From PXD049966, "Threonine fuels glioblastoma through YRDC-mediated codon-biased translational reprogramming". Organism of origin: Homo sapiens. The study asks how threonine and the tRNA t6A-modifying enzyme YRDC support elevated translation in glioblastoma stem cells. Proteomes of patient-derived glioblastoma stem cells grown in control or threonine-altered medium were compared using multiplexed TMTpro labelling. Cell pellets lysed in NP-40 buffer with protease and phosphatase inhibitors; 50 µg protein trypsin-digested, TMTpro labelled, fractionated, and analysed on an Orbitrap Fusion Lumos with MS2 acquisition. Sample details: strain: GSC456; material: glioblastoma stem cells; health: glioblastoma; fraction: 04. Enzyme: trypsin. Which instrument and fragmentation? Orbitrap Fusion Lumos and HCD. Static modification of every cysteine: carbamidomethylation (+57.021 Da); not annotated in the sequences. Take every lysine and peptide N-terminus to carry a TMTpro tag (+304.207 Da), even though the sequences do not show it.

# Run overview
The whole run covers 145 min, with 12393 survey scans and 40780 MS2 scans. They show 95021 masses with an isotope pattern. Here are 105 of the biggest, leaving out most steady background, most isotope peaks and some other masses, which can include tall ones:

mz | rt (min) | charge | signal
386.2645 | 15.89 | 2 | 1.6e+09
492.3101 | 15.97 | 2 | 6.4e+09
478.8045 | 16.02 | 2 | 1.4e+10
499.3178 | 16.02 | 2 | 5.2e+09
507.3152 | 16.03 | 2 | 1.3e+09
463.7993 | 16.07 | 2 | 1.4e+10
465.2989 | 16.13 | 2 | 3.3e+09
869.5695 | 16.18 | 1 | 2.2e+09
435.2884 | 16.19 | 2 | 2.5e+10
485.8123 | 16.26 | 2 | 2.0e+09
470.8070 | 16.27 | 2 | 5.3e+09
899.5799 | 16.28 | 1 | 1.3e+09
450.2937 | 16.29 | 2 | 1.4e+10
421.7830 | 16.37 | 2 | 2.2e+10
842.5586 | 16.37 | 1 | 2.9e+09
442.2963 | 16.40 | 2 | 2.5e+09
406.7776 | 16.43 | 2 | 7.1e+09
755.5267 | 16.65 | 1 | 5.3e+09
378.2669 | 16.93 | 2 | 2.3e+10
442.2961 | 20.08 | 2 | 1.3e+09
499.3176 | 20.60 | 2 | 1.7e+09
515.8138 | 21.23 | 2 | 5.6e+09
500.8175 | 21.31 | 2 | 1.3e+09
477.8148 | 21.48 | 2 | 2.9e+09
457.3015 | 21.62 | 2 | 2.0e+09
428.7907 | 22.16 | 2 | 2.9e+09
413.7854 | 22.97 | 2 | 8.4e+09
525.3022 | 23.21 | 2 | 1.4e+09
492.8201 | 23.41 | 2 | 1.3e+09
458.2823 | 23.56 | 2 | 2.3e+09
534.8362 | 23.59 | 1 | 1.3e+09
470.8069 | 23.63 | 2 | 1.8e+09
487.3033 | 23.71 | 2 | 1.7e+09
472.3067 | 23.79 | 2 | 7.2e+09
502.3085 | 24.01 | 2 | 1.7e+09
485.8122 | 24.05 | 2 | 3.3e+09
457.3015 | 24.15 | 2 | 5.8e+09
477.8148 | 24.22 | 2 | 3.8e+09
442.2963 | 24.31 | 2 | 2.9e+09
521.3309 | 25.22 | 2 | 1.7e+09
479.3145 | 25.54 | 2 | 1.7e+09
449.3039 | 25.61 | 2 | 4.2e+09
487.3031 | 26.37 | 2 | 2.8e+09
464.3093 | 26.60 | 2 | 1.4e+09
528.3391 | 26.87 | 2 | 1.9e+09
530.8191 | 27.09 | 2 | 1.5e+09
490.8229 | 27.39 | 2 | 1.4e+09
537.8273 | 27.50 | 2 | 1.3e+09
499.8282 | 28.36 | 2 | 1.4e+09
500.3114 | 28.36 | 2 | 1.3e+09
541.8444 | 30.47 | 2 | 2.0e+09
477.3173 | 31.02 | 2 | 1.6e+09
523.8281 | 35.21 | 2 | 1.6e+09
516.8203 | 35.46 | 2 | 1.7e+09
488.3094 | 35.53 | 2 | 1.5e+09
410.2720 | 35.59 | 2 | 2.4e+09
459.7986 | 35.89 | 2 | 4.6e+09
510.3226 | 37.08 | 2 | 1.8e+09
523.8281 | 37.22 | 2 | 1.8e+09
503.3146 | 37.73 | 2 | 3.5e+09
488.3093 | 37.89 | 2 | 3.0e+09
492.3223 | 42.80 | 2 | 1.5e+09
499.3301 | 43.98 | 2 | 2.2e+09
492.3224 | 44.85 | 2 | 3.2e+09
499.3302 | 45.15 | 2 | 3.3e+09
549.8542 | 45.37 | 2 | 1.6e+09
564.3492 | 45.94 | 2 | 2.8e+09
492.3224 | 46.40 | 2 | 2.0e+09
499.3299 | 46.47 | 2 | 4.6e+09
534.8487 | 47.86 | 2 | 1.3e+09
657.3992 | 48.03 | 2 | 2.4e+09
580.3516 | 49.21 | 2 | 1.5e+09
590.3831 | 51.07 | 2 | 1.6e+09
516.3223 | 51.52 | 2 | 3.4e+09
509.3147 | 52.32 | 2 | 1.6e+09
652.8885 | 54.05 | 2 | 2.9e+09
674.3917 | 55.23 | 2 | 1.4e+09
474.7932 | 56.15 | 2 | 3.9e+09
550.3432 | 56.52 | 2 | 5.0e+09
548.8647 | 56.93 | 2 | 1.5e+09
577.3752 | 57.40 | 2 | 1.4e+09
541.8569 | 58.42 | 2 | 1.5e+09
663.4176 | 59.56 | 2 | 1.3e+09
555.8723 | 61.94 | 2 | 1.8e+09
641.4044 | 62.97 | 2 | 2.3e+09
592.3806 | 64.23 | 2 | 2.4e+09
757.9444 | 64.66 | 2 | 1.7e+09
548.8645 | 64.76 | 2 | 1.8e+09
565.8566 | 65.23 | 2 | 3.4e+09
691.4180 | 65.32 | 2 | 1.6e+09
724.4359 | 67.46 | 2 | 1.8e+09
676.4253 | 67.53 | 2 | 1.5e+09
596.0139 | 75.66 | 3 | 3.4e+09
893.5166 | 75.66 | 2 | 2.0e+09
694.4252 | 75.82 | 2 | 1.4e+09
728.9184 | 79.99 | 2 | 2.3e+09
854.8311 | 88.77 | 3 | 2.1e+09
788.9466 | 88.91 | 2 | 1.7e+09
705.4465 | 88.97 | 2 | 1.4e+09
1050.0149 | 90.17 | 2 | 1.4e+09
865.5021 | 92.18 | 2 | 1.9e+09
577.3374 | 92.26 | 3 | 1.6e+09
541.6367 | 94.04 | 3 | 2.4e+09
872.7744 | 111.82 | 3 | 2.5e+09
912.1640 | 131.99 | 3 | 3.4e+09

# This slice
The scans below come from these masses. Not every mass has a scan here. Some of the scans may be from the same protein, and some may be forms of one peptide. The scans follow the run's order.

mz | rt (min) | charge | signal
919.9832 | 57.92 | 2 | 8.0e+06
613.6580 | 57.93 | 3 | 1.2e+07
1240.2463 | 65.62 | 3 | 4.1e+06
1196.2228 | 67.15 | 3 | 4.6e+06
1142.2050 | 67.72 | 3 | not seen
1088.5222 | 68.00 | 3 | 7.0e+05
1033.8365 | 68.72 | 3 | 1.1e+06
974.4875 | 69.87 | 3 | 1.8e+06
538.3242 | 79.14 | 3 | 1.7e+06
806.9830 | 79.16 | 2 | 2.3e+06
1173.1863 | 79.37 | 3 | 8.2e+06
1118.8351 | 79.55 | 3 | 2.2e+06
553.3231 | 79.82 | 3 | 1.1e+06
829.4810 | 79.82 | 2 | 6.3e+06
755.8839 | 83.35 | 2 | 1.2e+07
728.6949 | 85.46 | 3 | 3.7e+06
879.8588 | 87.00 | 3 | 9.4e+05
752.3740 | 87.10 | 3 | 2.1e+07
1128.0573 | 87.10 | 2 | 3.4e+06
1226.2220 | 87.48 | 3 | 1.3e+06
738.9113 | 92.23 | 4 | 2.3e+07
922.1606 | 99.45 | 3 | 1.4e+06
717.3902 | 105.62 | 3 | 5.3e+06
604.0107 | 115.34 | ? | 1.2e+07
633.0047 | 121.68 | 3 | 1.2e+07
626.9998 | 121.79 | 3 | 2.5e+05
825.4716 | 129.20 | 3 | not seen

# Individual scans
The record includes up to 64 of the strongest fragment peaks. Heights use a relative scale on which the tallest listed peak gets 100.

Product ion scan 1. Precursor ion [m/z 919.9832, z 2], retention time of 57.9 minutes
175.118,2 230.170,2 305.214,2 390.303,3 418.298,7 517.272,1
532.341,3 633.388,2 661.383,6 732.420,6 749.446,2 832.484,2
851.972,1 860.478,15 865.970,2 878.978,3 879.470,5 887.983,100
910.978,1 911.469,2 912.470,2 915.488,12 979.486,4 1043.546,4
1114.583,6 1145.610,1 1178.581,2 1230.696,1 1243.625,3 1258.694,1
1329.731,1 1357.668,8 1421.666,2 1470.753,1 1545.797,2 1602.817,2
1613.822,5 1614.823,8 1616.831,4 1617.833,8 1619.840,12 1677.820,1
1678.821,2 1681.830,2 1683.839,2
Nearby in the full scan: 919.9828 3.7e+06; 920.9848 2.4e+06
Leading candidate: LNEAQPSTIATSM[Oxidation]R
Certainty: confident, 99%
Alternative assignments: none
From: Eukaryotic translation initiation factor 6 (EIF6, P56537)
Interpreted peaks:
175.118 → y1
305.214 → intact tag
390.303 → a1
418.298 → b1
517.272 → y5-64
532.341 → b2
633.388 → a3
661.383 → b3
732.420 → b4
832.484 → a5
860.478 → b5
887.983 → prec-64^2+
910.978 → prec-18^2+
911.469 → prec-17^2+
915.488 → y9-64
979.486 → y9
1043.546 → y10-64
1114.583 → y11-64
1145.610 → b8
1178.581 → y11
1230.696 → a9
1243.625 → y12-64
1258.694 → b9
1329.731 → b10
1357.668 → y13-64
1421.666 → y13

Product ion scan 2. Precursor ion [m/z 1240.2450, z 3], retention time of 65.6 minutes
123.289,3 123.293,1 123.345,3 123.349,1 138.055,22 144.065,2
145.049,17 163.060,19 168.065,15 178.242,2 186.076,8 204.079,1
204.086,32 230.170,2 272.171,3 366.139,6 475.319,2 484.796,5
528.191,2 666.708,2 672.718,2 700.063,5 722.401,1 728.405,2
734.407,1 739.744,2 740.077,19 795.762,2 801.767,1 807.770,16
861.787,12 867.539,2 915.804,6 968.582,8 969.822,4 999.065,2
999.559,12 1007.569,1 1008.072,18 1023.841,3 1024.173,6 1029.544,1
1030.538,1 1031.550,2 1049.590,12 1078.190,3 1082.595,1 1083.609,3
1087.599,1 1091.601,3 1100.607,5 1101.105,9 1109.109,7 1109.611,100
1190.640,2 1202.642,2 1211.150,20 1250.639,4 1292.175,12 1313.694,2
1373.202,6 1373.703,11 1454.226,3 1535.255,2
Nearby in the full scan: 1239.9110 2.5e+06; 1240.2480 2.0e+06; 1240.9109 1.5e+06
Leading candidate: GLN[Glycan:HexNAc2Hex8]LTEDTYKPR selected as M+1
Certainty: probable, 90%
Alternative assignments: none
From: Galectin-3-binding protein (LGALS3BP, Q08380)
Interpreted peaks:
138.055 → ox HexNAc fragment
144.065 → ox HexNAc fragment
168.065 → ox HexNAc-2H2O
186.076 → ox HexNAc-H2O
204.086 → ox HexNAc
272.171 → y2
366.139 → ox HexHexNAc
475.319 → b2
484.796 → y5^2+
528.191 → ox Hex2HexNAc
740.077 → Y1^3+
807.770 → Y2^3+
861.787 → Y3^3+
867.539 → y4
915.804 → Y4^3+
968.582 → y5
969.822 → Y5^3+
1008.072 → Y0^2+
1029.544 → b7-18
1030.538 → b7-17
1031.550 → b7-17 isotope
1083.609 → y6
1109.611 → Y1^2+
1211.150 → Y2^2+
1292.175 → Y3^2+
1313.694 → y8
1373.202 → Y4^2+
1373.703 → Y4^2+ isotope
1454.226 → Y5^2+

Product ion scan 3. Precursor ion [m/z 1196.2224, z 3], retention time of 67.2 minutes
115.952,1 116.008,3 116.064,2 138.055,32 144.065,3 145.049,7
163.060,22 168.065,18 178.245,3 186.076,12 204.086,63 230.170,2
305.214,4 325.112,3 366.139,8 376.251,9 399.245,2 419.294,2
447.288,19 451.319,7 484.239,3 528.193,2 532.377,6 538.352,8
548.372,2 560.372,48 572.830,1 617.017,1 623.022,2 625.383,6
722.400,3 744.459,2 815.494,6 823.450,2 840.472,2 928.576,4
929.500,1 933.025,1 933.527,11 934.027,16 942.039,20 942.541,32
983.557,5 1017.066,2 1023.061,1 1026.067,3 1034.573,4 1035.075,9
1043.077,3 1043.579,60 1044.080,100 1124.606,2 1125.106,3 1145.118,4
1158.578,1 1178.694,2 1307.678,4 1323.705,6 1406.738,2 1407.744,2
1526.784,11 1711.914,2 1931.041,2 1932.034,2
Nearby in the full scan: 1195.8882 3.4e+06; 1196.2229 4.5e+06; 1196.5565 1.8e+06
Leading candidate: AAIPSALDTN[Glycan:HexNAc2Hex8]SSK selected as M+1
Certainty: probable, 90%
Alternative assignments: none
From: Galectin-3-binding protein (LGALS3BP, Q08380)
Interpreted peaks:
138.055 → ox HexNAc fragment
144.065 → ox HexNAc fragment
168.065 → ox HexNAc-2H2O
186.076 → ox HexNAc-H2O
204.086 → ox HexNAc
305.214 → intact tag
366.139 → ox HexHexNAc
376.251 → b1
419.294 → a2
447.288 → b2
451.319 → y1
484.239 → internal PSALD
528.193 → ox Hex2HexNAc
532.377 → a3
538.352 → y2
560.372 → b3
625.383 → y3
722.400 → y4-17
744.459 → b5
815.494 → b6
823.450 → y5-17
840.472 → y5
928.576 → b7
942.039 → Y0^2+
942.541 → Y0^2+ isotope
1043.579 → Y1^2+
1044.080 → Y1^2+ isotope
1145.118 → Y2^2+
1323.705 → y10

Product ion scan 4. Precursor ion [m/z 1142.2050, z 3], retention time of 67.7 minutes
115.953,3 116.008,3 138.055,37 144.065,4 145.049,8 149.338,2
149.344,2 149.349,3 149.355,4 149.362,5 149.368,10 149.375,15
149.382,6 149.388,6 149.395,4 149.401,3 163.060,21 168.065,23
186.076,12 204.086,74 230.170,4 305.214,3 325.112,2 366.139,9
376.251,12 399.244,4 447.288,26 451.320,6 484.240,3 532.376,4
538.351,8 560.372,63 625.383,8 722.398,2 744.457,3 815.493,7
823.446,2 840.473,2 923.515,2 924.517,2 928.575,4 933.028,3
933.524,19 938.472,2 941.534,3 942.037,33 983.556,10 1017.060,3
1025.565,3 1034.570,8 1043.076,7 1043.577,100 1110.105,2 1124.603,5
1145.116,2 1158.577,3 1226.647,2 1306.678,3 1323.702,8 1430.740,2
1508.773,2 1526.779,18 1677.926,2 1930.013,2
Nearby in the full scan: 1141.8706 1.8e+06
Leading candidate: AAIPSALDTN[Glycan:HexNAc2Hex7]SSK selected as M+1
Certainty: probable, 90%
Alternative assignments: none
From: Galectin-3-binding protein (LGALS3BP, Q08380)
Interpreted peaks:
138.055 → ox HexNAc fragment
144.065 → ox HexNAc fragment
168.065 → ox HexNAc-2H2O
186.076 → ox HexNAc-H2O
204.086 → ox HexNAc
305.214 → intact tag
366.139 → ox HexHexNAc
376.251 → b1
447.288 → b2
451.320 → y1
484.240 → internal PSALD
532.376 → a3
538.351 → y2
560.372 → b3
625.383 → y3
722.398 → y4-17
744.457 → b5
815.493 → b6
823.446 → y5-17
840.473 → y5
928.575 → b7
938.472 → y6-17
942.037 → Y0^2+
1043.577 → Y1^2+
1145.116 → Y2^2+
1226.647 → y9
1306.678 → y10-17
1323.702 → y10

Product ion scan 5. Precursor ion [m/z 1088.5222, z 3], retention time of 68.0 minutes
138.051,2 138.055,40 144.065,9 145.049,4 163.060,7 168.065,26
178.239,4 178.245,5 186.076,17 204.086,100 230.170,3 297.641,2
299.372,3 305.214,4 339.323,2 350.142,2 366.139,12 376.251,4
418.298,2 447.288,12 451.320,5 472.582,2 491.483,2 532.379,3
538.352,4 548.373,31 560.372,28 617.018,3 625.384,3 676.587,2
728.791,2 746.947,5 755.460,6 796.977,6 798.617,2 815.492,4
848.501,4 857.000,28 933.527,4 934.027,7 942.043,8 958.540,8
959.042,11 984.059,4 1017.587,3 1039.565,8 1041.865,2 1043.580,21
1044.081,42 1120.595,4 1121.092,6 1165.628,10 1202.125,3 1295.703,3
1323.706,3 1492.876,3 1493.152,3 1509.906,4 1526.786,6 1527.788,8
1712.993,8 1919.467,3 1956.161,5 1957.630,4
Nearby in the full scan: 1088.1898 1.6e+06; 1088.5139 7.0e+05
Leading candidate: AAIPSALDTN[Glycan:HexNAc2Hex6]SSK selected as M+2
Certainty: probable, 90%
Alternative assignments: none
From: Galectin-3-binding protein (LGALS3BP, Q08380)
Interpreted peaks:
138.055 → ox HexNAc fragment
144.065 → ox HexNAc fragment
168.065 → ox HexNAc-2H2O
186.076 → ox HexNAc-H2O
204.086 → ox HexNAc
305.214 → intact tag
366.139 → ox HexHexNAc
376.251 → b1
447.288 → b2
451.320 → y1
532.379 → a3
538.352 → y2
560.372 → b3
625.384 → y3
815.492 → b6
942.043 → Y0^2+
1043.580 → Y1^2+
1044.081 → Y1^2+ isotope
1323.706 → y10

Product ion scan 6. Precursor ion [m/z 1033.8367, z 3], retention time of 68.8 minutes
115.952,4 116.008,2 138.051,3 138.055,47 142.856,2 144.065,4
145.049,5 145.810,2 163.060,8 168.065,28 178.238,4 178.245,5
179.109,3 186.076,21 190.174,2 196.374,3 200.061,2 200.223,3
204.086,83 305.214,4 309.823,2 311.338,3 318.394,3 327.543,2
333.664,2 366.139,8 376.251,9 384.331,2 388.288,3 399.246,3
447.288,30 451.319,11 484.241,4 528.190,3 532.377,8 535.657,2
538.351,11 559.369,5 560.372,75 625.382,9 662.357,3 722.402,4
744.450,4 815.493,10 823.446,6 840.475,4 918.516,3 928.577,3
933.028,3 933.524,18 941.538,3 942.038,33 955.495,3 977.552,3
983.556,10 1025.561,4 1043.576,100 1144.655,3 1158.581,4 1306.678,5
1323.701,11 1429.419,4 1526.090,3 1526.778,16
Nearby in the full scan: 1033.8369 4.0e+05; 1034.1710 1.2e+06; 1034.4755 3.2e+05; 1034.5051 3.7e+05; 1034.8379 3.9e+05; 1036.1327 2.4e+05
Leading candidate: AAIPSALDTN[Glycan:HexNAc2Hex5]SSK
Certainty: probable, 90%
Alternative assignments: none
From: Galectin-3-binding protein (LGALS3BP, Q08380)
Interpreted peaks:
138.055 → ox HexNAc fragment
144.065 → ox HexNAc fragment
168.065 → ox HexNAc-2H2O
186.076 → ox HexNAc-H2O
204.086 → ox HexNAc
305.214 → intact tag
366.139 → ox HexHexNAc
376.251 → b1
447.288 → b2
451.319 → y1
484.241 → internal PSALD
528.190 → ox Hex2HexNAc
532.377 → a3
538.351 → y2
560.372 → b3
625.382 → y3
662.357 → y10^2+
722.402 → y4-17
744.450 → b5
815.493 → b6
823.446 → y5-17
840.475 → y5
928.577 → b7
942.038 → Y0^2+
955.495 → y6
1043.576 → Y1^2+
1144.655 → b9
1306.678 → y10-17
1323.701 → y10

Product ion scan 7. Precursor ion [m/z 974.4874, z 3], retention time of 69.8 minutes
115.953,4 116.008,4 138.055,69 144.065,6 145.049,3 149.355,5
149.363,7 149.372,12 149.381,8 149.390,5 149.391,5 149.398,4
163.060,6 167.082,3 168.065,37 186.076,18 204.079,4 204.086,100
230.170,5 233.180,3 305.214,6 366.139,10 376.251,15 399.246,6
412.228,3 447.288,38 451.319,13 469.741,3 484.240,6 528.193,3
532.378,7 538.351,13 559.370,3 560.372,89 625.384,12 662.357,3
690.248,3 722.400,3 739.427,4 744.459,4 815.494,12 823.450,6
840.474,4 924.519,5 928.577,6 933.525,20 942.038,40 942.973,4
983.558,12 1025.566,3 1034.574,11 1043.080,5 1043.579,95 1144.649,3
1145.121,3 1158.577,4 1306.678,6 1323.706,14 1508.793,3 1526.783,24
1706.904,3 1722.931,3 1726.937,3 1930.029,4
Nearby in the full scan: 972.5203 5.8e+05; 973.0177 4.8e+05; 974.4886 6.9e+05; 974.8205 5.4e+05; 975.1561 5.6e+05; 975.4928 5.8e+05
Leading candidate: AAIPSALDTNSSK carrying about 1038 Da of N-glycan of unsettled composition
Certainty: probable, 90%
Alternative assignments: none
From: Galectin-3-binding protein (LGALS3BP, Q08380)
Interpreted peaks:
138.055 → ox HexNAc fragment
144.065 → ox HexNAc fragment
168.065 → ox HexNAc-2H2O
186.076 → ox HexNAc-H2O
204.086 → ox HexNAc
305.214 → intact tag
366.139 → ox HexHexNAc
376.251 → b1
412.228 → y5-17^2+
447.288 → b2
451.319 → y1
469.741 → y6-17^2+
484.240 → internal PSALD
528.193 → ox Hex2HexNAc
532.378 → a3
538.351 → y2
560.372 → b3
625.384 → y3
662.357 → y10^2+
722.400 → y4-17
739.427 → y4
744.459 → b5
815.494 → b6
823.450 → y5-17
840.474 → y5
928.577 → b7
942.038 → Y0^2+
1043.579 → Y1^2+
1144.649 → b9
1145.121 → Y2^2+
1306.678 → y10-17
1323.706 → y10

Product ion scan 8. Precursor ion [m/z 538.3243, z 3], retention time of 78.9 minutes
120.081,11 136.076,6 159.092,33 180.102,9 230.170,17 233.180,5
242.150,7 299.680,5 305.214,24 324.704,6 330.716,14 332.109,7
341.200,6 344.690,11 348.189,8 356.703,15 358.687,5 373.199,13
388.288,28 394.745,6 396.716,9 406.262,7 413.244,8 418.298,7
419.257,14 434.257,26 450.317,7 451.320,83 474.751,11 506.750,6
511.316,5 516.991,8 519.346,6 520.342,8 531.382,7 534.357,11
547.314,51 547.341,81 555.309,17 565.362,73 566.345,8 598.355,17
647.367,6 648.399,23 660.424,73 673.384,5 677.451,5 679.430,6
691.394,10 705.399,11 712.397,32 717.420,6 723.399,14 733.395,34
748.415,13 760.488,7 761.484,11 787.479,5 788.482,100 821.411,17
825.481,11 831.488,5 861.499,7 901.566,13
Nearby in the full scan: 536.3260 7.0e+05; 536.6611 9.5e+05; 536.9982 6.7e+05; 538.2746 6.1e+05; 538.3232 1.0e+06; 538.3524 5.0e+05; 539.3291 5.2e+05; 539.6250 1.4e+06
Leading candidate: EILQIM[Oxidation]NK
Certainty: confident, 99%
Alternative assignments: none
From: Polyribonucleotide nucleotidyltransferase 1, mitochondrial (PNPT1, Q8TCS8)
Interpreted peaks:
242.150 → internal LQ
305.214 → intact tag
324.704 → y3-64^2+
348.189 → y3-17^2+
356.703 → y3^2+
406.262 → a1
413.244 → y4^2+
434.257 → b1
451.320 → y1
516.991 → prec-64^3+
519.346 → a2
547.341 → b2
565.362 → y2
648.399 → y3-64
660.424 → b3
712.397 → y3
760.488 → a4
761.484 → y4-64
788.482 → b4
825.481 → y4
901.566 → b5

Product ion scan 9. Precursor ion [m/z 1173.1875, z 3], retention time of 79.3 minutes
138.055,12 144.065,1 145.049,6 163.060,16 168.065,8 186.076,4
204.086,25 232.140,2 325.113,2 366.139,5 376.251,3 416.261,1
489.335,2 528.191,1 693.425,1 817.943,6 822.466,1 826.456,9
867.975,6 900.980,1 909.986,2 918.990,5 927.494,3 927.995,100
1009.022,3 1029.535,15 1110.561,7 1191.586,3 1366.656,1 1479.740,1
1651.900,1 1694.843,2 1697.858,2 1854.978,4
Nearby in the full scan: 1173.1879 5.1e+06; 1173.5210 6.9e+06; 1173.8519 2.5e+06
Leading candidate: ALGFEN[Glycan:HexNAc2Hex9]ATQALGR selected as M+1
Certainty: probable, 90%
Alternative assignments: none
From: Galectin-3-binding protein (LGALS3BP, Q08380)
Interpreted peaks:
138.055 → ox HexNAc fragment
144.065 → ox HexNAc fragment
168.065 → ox HexNAc-2H2O
186.076 → ox HexNAc-H2O
204.086 → ox HexNAc
232.140 → y2
366.139 → ox HexHexNAc
376.251 → b1
416.261 → y4
489.335 → b2
528.191 → ox Hex2HexNAc
693.425 → b4
822.466 → b5
826.456 → Y0^2+
927.995 → Y1^2+
1029.535 → Y2^2+
1110.561 → Y3^2+
1191.586 → Y4^2+
1651.900 → Y0
1854.978 → Y1

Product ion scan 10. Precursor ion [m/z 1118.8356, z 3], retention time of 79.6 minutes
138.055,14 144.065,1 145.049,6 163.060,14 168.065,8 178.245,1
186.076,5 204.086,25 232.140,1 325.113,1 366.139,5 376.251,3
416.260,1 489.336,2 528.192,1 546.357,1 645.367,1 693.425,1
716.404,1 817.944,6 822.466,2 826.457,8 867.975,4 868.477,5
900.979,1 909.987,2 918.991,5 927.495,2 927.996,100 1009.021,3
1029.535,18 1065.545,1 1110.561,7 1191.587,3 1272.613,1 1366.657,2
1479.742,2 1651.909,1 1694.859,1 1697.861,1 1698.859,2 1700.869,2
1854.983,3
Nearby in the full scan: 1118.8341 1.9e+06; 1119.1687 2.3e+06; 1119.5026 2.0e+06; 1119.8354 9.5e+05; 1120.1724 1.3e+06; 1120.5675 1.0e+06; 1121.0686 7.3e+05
Leading candidate: ALGFEN[Glycan:HexNAc2Hex8]ATQALGR
Certainty: probable, 90%
Alternative assignments: none
From: Galectin-3-binding protein (LGALS3BP, Q08380)
Interpreted peaks:
138.055 → ox HexNAc fragment
144.065 → ox HexNAc fragment
168.065 → ox HexNAc-2H2O
186.076 → ox HexNAc-H2O
204.086 → ox HexNAc
232.140 → y2
366.139 → ox HexHexNAc
376.251 → b1
416.260 → y4
489.336 → b2
528.192 → ox Hex2HexNAc
546.357 → b3
645.367 → y6
693.425 → b4
716.404 → y7
822.466 → b5
826.457 → Y0^2+
927.996 → Y1^2+
1029.535 → Y2^2+
1110.561 → Y3^2+
1191.587 → Y4^2+
1272.613 → Y5^2+
1651.909 → Y0
1854.983 → Y1

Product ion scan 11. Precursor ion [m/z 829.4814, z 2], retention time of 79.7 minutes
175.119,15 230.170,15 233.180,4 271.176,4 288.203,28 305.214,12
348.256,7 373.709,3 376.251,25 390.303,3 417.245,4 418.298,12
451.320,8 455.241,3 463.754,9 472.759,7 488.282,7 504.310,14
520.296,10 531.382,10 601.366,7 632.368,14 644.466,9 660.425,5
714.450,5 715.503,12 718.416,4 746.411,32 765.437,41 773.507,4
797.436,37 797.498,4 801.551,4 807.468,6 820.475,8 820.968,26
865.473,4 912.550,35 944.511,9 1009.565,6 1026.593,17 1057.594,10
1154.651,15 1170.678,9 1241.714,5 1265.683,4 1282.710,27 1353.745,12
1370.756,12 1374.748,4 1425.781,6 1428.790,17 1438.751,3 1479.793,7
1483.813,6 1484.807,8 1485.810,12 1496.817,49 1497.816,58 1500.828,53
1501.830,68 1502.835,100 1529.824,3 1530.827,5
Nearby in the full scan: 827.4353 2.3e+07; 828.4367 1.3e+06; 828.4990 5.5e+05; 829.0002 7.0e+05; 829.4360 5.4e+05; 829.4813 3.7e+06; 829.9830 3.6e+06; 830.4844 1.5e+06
Leading candidate: AQQNPTLLAELR
Certainty: confident, 99%
Alternative assignments: none
From: Dystrobrevin alpha (DTNA, Q9Y4J8) (or a close relative)
Interpreted peaks:
175.119 → y1
271.176 → y2-17
288.203 → y2
305.214 → intact tag
348.256 → a1
376.251 → b1
417.245 → y3
488.282 → y4
504.310 → b2
601.366 → y5
632.368 → b3
714.450 → y6
718.416 → a4
746.411 → b4
820.475 → prec-18^2+
820.968 → prec-17^2+
912.550 → y8
944.511 → b6
1009.565 → y9-17
1026.593 → y9
1057.594 → b7
1154.651 → y10
1170.678 → b8
1241.714 → b9
1265.683 → y11-17
1282.710 → y11
1370.756 → b10

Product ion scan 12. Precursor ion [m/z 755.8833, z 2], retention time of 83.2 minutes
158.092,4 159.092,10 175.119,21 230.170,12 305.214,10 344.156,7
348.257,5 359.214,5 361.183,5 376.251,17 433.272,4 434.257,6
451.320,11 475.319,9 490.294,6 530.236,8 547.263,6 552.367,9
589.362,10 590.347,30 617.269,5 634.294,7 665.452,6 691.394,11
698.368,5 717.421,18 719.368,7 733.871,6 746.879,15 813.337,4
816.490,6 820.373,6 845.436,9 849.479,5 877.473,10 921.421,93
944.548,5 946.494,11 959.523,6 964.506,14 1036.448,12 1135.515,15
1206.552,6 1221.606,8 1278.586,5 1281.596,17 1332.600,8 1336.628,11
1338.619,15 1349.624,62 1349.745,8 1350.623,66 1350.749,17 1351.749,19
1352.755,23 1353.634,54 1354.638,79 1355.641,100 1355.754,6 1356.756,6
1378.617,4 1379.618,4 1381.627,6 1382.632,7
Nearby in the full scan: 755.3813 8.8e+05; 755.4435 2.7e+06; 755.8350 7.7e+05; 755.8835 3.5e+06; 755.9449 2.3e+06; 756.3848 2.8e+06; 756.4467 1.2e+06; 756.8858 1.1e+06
Leading candidate: AVDTWSWGER
Certainty: confident, 99%
Alternative assignments: none
From: Galectin-3-binding protein (LGALS3BP, Q08380)
Interpreted peaks:
158.092 → y1-17
159.092 → immonium W
175.119 → y1
305.214 → intact tag
344.156 → y3-17
348.257 → a1
361.183 → y3
376.251 → b1
475.319 → b2
530.236 → y4-17
547.263 → y4
590.347 → b3
617.269 → y5-17
634.294 → y5
691.394 → b4
746.879 → prec-18^2+
820.373 → y6
849.479 → a5
877.473 → b5
921.421 → y7
946.494 → b6-18
964.506 → b6
1036.448 → y8
1135.515 → y9

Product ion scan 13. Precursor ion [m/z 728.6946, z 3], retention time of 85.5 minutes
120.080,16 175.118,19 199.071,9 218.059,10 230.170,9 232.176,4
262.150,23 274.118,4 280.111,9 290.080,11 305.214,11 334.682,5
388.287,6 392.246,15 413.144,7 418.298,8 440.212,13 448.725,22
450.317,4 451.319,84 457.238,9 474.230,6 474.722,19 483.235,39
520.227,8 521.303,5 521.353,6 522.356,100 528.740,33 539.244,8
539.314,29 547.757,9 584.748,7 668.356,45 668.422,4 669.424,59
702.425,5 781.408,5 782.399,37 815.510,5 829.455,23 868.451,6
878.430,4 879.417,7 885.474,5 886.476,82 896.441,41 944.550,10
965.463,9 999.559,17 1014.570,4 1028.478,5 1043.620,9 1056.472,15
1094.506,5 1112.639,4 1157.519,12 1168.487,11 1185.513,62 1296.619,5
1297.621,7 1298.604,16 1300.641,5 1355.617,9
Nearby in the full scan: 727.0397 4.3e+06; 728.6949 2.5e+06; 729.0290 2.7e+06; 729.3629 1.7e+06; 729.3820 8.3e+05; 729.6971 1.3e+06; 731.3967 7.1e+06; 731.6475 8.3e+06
Leading candidate: SFENNCEIGCFAK
Certainty: confident, 99%
Alternative assignments: none
From: Eukaryotic translation initiation factor 6 (EIF6, P56537)
Interpreted peaks:
120.080 → immonium F
218.059 → internal GC
290.080 → internal CE
305.214 → intact tag
392.246 → b1
451.319 → y1
521.303 → b2-18
522.356 → y2
539.314 → b2
668.356 → b3
669.424 → y3
782.399 → b4
829.455 → y4
868.451 → a5
878.430 → b5-18
879.417 → b5-17
886.476 → y5
896.441 → b5
999.559 → y6
1028.478 → a6
1056.472 → b6
1157.519 → a7
1168.487 → b7-17
1185.513 → b7
1298.604 → b8
1355.617 → b9

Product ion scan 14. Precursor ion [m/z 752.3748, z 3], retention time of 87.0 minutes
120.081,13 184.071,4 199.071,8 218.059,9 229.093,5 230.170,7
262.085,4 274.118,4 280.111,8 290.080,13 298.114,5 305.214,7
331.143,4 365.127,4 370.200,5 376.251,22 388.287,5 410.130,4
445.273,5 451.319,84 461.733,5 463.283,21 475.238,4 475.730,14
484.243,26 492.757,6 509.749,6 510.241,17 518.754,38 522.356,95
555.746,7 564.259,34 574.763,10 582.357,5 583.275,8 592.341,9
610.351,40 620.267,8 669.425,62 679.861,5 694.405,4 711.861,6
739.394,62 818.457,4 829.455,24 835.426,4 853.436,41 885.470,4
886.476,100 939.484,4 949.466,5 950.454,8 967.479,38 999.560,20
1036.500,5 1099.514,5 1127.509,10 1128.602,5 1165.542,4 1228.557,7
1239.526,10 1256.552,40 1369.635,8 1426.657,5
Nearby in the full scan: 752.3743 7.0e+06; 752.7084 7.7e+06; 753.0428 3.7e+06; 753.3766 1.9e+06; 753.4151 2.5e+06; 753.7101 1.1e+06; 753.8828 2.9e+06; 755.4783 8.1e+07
Relative to scan 13, the neutral mass is about 71.04 Da heavier. Shared peaks include scan 13's y1, y2, y3, y4, y5 and y6. Moved by the same mass: scan 13's b1 to 463.283 (b2 here), b2 to 610.351 (b3 here), b3 to 739.394 (b4 here), b4 to 853.436 (b5 here), b5 to 967.479 (b6 here).
Leading candidate: ASFENNCEIGCFAK
Certainty: confident, 99%
Alternative assignments: none
From: Eukaryotic translation initiation factor 6 (EIF6, P56537)
Interpreted peaks:
120.081 → immonium F
218.059 → internal GC
229.093 → internal NN
262.085 → internal CE-28
290.080 → internal CE
305.214 → intact tag
331.143 → internal IGC
365.127 → internal GCF
376.251 → b1
445.273 → b2-18
451.319 → y1
463.283 → b2
522.356 → y2
582.357 → a3
592.341 → b3-18
610.351 → b3
669.425 → y3
739.394 → b4
829.455 → y4
835.426 → b5-18
853.436 → b5
886.476 → y5
939.484 → a6
949.466 → b6-18
950.454 → b6-17
967.479 → b6
999.560 → y6
1099.514 → a7
1127.509 → b7
1128.602 → y7
1228.557 → a8
1239.526 → b8-17
1256.552 → b8
1369.635 → b9
1426.657 → b10

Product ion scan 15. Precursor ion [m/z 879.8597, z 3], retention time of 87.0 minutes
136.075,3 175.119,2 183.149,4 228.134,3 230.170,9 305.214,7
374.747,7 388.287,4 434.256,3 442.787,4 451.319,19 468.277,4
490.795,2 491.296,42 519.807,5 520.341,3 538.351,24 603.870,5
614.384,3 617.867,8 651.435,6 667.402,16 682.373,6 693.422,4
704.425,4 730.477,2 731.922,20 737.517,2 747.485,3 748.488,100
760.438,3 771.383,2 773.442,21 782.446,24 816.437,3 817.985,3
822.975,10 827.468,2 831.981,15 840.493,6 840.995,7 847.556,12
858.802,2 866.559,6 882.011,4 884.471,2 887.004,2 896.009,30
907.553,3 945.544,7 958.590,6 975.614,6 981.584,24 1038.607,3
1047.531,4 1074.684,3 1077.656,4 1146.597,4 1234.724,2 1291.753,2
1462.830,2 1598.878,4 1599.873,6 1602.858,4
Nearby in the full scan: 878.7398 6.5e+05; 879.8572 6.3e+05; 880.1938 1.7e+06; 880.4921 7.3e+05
Leading candidate: KEN[Deamidated]GPVVETVQVPLSK
Certainty: confident, 99%
Alternative assignments: none
From: Polyribonucleotide nucleotidyltransferase 1, mitochondrial (PNPT1, Q8TCS8)
Interpreted peaks:
228.134 → internal VQ
305.214 → intact tag
374.747 → y4^2+
451.319 → y1
491.296 → b3^2+
519.807 → b4^2+
520.341 → y2-18
538.351 → y2
617.867 → b6^2+
651.435 → y3
667.402 → b7^2+
693.422 → y10-18^2+
730.477 → y4-18
731.922 → b8^2+
737.517 → b1
748.488 → y4
773.442 → b9-18^2+
782.446 → b9^2+
822.975 → b10-18^2+
831.981 → b10^2+
847.556 → y5
866.559 → b2
887.004 → b11-18^2+
896.009 → b11^2+
945.544 → b12^2+
958.590 → y6-17
975.614 → y6
981.584 → b3
1038.607 → b4
1074.684 → y7
1234.724 → b6
1462.830 → b8

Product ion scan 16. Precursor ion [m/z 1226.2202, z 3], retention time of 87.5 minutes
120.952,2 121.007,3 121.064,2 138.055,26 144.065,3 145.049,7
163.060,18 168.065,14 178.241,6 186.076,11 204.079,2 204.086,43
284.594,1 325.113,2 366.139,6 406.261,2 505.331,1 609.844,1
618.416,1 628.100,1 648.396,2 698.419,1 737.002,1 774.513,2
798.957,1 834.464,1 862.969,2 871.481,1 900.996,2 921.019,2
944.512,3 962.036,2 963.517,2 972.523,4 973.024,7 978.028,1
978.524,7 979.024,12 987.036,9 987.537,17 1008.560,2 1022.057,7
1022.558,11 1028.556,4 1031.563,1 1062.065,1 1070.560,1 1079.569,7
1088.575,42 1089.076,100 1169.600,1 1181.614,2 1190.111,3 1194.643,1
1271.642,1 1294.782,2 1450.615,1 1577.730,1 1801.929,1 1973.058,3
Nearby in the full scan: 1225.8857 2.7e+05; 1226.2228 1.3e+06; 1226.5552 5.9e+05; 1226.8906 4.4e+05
Leading candidate: TVIRPFYLTN[Glycan:HexNAc2Hex8]SSGVD selected as M+1
Certainty: probable, 90%
Alternative assignments: none
From: Galectin-3-binding protein (LGALS3BP, Q08380)
Interpreted peaks:
138.055 → ox HexNAc fragment
144.065 → ox HexNAc fragment
168.065 → ox HexNAc-2H2O
186.076 → ox HexNAc-H2O
204.086 → ox HexNAc
366.139 → ox HexHexNAc
406.261 → b1
505.331 → b2
618.416 → b3
698.419 → b9^2+
774.513 → b4
798.957 → b11^2+
987.036 → Y0^2+
987.537 → Y0^2+ isotope
1088.575 → Y1^2+
1089.076 → Y1^2+ isotope
1190.111 → Y2^2+
1294.782 → b8
1973.058 → Y0

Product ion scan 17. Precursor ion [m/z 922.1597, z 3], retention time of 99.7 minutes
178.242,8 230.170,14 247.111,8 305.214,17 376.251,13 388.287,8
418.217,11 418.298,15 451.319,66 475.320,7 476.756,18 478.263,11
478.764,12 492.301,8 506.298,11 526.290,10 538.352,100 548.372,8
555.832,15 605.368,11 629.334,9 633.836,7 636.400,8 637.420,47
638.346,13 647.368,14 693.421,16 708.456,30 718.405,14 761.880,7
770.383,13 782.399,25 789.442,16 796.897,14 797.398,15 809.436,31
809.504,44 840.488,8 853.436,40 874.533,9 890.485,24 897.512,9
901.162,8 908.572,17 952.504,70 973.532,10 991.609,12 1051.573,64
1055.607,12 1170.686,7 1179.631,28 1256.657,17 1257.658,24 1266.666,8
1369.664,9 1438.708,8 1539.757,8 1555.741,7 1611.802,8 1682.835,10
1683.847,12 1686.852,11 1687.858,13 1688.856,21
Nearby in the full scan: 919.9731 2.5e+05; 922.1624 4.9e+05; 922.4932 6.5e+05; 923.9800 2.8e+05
Leading candidate: FADGSAVVQSGDTAVM[Oxidation]VTAVSK
Certainty: confident, 98%
Alternative assignments: none
From: Polyribonucleotide nucleotidyltransferase 1, mitochondrial (PNPT1, Q8TCS8)
Interpreted peaks:
247.111 → internal VM[Oxidation]
305.214 → intact tag
451.319 → y1
538.352 → y2
637.420 → y3
638.346 → b3
708.456 → y4
782.399 → b5
809.504 → y5
853.436 → b6
908.572 → y6
952.504 → b7
991.609 → y7-64
1051.573 → b8
1055.607 → y7
1179.631 → b9
1266.666 → b10
1438.708 → b12
1539.757 → b13

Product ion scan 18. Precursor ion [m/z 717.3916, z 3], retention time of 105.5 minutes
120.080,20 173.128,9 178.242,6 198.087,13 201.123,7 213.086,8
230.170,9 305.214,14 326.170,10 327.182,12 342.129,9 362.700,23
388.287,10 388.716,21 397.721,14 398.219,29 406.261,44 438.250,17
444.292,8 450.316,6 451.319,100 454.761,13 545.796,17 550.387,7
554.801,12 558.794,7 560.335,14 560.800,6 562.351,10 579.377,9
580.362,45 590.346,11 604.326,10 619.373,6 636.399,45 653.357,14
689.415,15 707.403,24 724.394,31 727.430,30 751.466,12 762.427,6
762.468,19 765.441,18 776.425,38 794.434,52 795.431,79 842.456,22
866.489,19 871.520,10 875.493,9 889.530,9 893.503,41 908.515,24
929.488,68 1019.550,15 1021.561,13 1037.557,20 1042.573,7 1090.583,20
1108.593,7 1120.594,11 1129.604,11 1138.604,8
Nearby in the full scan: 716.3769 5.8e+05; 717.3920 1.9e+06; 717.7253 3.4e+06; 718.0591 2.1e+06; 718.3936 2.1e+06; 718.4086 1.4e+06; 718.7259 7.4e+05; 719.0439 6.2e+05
Leading candidate: TPGFSVQSISDFEK
Certainty: confident, 99%
Alternative assignments: none
From: Protein AATF (AATF, Q9NY61)
Interpreted peaks:
120.080 → immonium F
173.128 → internal SI-28
201.123 → internal SI
305.214 → intact tag
406.261 → b1
451.319 → y1
560.335 → b3
562.351 → y2-18
580.362 → y2
707.403 → b4
727.430 → y3
776.425 → b5-18
794.434 → b5
842.456 → y4
875.493 → b6-18
893.503 → b6
929.488 → y5
1021.561 → b7
1042.573 → y6
1090.583 → b8-18
1108.593 → b8
1129.604 → y7

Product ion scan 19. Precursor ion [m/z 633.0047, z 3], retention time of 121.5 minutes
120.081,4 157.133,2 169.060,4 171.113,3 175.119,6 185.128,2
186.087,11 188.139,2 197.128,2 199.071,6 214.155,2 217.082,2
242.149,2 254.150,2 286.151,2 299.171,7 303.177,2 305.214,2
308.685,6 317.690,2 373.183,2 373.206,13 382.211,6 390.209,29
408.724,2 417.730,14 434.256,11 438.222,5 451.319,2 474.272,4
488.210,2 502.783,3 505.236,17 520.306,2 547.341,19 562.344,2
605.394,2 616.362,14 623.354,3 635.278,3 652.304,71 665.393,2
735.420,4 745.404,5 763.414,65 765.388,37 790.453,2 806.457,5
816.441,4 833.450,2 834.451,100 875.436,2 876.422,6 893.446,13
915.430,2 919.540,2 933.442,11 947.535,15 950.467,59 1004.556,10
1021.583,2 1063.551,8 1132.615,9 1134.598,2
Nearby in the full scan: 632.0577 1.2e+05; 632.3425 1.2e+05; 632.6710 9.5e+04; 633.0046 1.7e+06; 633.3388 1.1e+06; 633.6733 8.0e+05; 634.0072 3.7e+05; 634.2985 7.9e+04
Leading candidate: ELSEALGQIFDSQR
Certainty: confident, 99%
Alternative assignments: none
From: Galectin-3-binding protein (LGALS3BP, Q08380)
Interpreted peaks:
120.081 → immonium F
157.133 → internal AL-28
171.113 → internal LG
175.119 → y1
185.128 → internal AL
186.087 → internal GQ
199.071 → internal SE-18
214.155 → internal QI-28
217.082 → internal SE
242.149 → internal QI
286.151 → y2-17
299.171 → internal LGQ
303.177 → y2
305.214 → intact tag
373.183 → y3-17
390.209 → y3
434.256 → b1
438.222 → y7-18^2+
488.210 → y4-17
505.236 → y4
547.341 → b2
616.362 → b3-18
635.278 → y5-17
652.304 → y5
735.420 → a4
745.404 → b4-18
763.414 → b4
765.388 → y6
806.457 → a5
816.441 → b5-18
834.451 → b5
875.436 → y7-18
876.422 → y7-17
893.446 → y7
919.540 → a6
933.442 → y8-17
947.535 → b6
950.467 → y8
1004.556 → b7
1063.551 → y9
1132.615 → b8
1134.598 → y10

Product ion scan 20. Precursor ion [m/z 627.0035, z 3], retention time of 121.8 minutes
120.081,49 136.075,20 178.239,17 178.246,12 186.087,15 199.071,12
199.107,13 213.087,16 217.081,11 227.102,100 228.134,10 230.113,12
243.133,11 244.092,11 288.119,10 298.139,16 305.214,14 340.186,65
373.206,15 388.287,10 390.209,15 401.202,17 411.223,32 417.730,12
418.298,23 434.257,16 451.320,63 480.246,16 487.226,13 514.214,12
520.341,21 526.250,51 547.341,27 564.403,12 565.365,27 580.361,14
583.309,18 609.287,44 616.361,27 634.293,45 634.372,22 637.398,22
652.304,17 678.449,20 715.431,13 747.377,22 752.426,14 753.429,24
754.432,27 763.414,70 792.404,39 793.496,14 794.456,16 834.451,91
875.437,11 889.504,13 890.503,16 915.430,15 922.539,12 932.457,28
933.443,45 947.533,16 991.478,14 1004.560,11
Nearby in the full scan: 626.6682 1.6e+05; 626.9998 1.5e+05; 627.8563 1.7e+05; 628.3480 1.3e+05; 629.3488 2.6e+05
Against scan 19, this peptide measures about 18.00 Da lighter. Recurring here: that scan's b1, b2, b4, b5, b6, b7 and y3. Shifted by that mass: scan 19's y4 to 487.226, y5 to 634.293, y6 to 747.377, y7 to 875.437, y8 to 932.457.
Leading candidate: ELSEALGQIFD[Dehydrated]SQR
Certainty: probable, 85%
Alternative assignments: none
From: Galectin-3-binding protein (LGALS3BP, Q08380)
Interpreted peaks:
120.081 → immonium F
288.119 → internal SEA
305.214 → intact tag
390.209 → y3
401.202 → internal LSEA
434.257 → b1
487.226 → y4
547.341 → b2
616.361 → b3-18
634.293 → y5
634.372 → b3
747.377 → y6
763.414 → b4
834.451 → b5
875.437 → y7
915.430 → y8-17
932.457 → y8
947.533 → b6
1004.560 → b7

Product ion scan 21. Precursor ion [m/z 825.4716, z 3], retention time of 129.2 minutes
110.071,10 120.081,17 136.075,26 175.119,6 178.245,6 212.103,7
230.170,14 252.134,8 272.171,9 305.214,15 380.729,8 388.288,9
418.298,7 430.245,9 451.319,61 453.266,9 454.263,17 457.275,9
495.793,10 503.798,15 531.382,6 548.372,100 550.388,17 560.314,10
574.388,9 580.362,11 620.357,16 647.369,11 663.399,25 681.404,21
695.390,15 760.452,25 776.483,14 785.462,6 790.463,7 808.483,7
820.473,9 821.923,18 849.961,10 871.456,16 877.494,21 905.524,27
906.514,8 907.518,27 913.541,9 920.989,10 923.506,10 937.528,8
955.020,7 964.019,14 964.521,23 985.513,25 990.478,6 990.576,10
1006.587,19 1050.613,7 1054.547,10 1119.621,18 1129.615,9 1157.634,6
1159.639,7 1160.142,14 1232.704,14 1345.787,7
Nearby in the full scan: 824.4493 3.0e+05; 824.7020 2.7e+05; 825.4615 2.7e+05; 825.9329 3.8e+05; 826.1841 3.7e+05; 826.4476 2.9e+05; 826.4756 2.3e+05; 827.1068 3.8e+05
Leading candidate: SLDLSGLELLSEHLDPK
Certainty: confident, 99%
Alternative assignments: none
From: Leucine-rich repeat and WD repeat-containing protein 1 (LRWD1, Q9UFC0)
Interpreted peaks:
110.071 → immonium H
305.214 → intact tag
451.319 → y1
457.275 → y5^2+
548.372 → y2
620.357 → b3
663.399 → y3
776.483 → y4
820.473 → b5
849.961 → b13^2+
877.494 → b6
906.514 → b14^2+
913.541 → y5
955.020 → b15-18^2+
964.019 → b15^2+
964.521 → b15^2+ isotope
990.576 → b7
1119.621 → b8
1129.615 → y7
1232.704 → b9
1345.787 → b10

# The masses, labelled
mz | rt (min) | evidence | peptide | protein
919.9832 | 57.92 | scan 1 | LNEAQPSTIATSM[Oxidation]R | EIF6
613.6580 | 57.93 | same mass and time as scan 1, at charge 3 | LNEAQPSTIATSM[Oxidation]R | EIF6
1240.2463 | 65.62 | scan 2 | GLN[Glycan:HexNAc2Hex8]LTEDTYKPR selected as M+1 | LGALS3BP
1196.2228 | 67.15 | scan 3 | AAIPSALDTN[Glycan:HexNAc2Hex8]SSK selected as M+1 | LGALS3BP
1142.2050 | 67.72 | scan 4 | AAIPSALDTN[Glycan:HexNAc2Hex7]SSK selected as M+1 | LGALS3BP
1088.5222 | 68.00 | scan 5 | AAIPSALDTN[Glycan:HexNAc2Hex6]SSK selected as M+2 | LGALS3BP
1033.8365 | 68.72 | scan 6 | AAIPSALDTN[Glycan:HexNAc2Hex5]SSK | LGALS3BP
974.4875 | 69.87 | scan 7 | AAIPSALDTNSSK, glycosylated (about 1038 Da of glycan, composition uncertain) | LGALS3BP
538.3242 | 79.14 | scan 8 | EILQIM[Oxidation]NK | PNPT1
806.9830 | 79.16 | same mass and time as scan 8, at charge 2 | EILQIM[Oxidation]NK | PNPT1
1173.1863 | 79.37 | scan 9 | ALGFEN[Glycan:HexNAc2Hex9]ATQALGR selected as M+1 | LGALS3BP
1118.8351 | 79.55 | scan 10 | ALGFEN[Glycan:HexNAc2Hex8]ATQALGR | LGALS3BP
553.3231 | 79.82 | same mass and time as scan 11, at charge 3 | AQQNPTLLAELR | DTNA (or a close relative)
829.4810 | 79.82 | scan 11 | AQQNPTLLAELR | DTNA (or a close relative)
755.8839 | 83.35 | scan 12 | AVDTWSWGER | LGALS3BP
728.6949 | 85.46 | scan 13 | SFENNCEIGCFAK | EIF6
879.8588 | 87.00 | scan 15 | KEN[Deamidated]GPVVETVQVPLSK | PNPT1
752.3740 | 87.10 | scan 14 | ASFENNCEIGCFAK | EIF6
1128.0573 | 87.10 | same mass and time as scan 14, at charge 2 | ASFENNCEIGCFAK | EIF6
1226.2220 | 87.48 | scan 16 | TVIRPFYLTN[Glycan:HexNAc2Hex8]SSGVD selected as M+1 | LGALS3BP
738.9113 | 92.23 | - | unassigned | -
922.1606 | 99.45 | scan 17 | FADGSAVVQSGDTAVM[Oxidation]VTAVSK | PNPT1
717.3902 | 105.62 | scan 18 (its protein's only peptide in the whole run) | TPGFSVQSISDFEK | AATF (rests on one peptide)
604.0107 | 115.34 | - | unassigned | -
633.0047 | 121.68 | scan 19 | ELSEALGQIFDSQR | LGALS3BP
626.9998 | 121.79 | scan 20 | ELSEALGQIFD[Dehydrated]SQR | LGALS3BP
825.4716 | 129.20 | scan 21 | SLDLSGLELLSEHLDPK | LRWD1

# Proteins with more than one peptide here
- Scans 1, 13 and 14: 3 peptides of Eukaryotic translation initiation factor 6 (EIF6, P56537). These scans cover residues 5-18 and 224-237 of its 245 residues.
- Scans 2, 3, 4, 5, 6, 7, 9, 10, 12, 16, 19 and 20: 6 peptides of Galectin-3-binding protein (LGALS3BP, Q08380). These scans cover residues 64-76, 138-151, 324-333, 396-407, 542-554 and 571-585 of its 585 residues.
- Scans 8, 15 and 17: 3 peptides of Polyribonucleotide nucleotidyltransferase 1, mitochondrial (PNPT1, Q8TCS8). These scans cover residues 66-87, 584-591 and 601-616 of its 783 residues.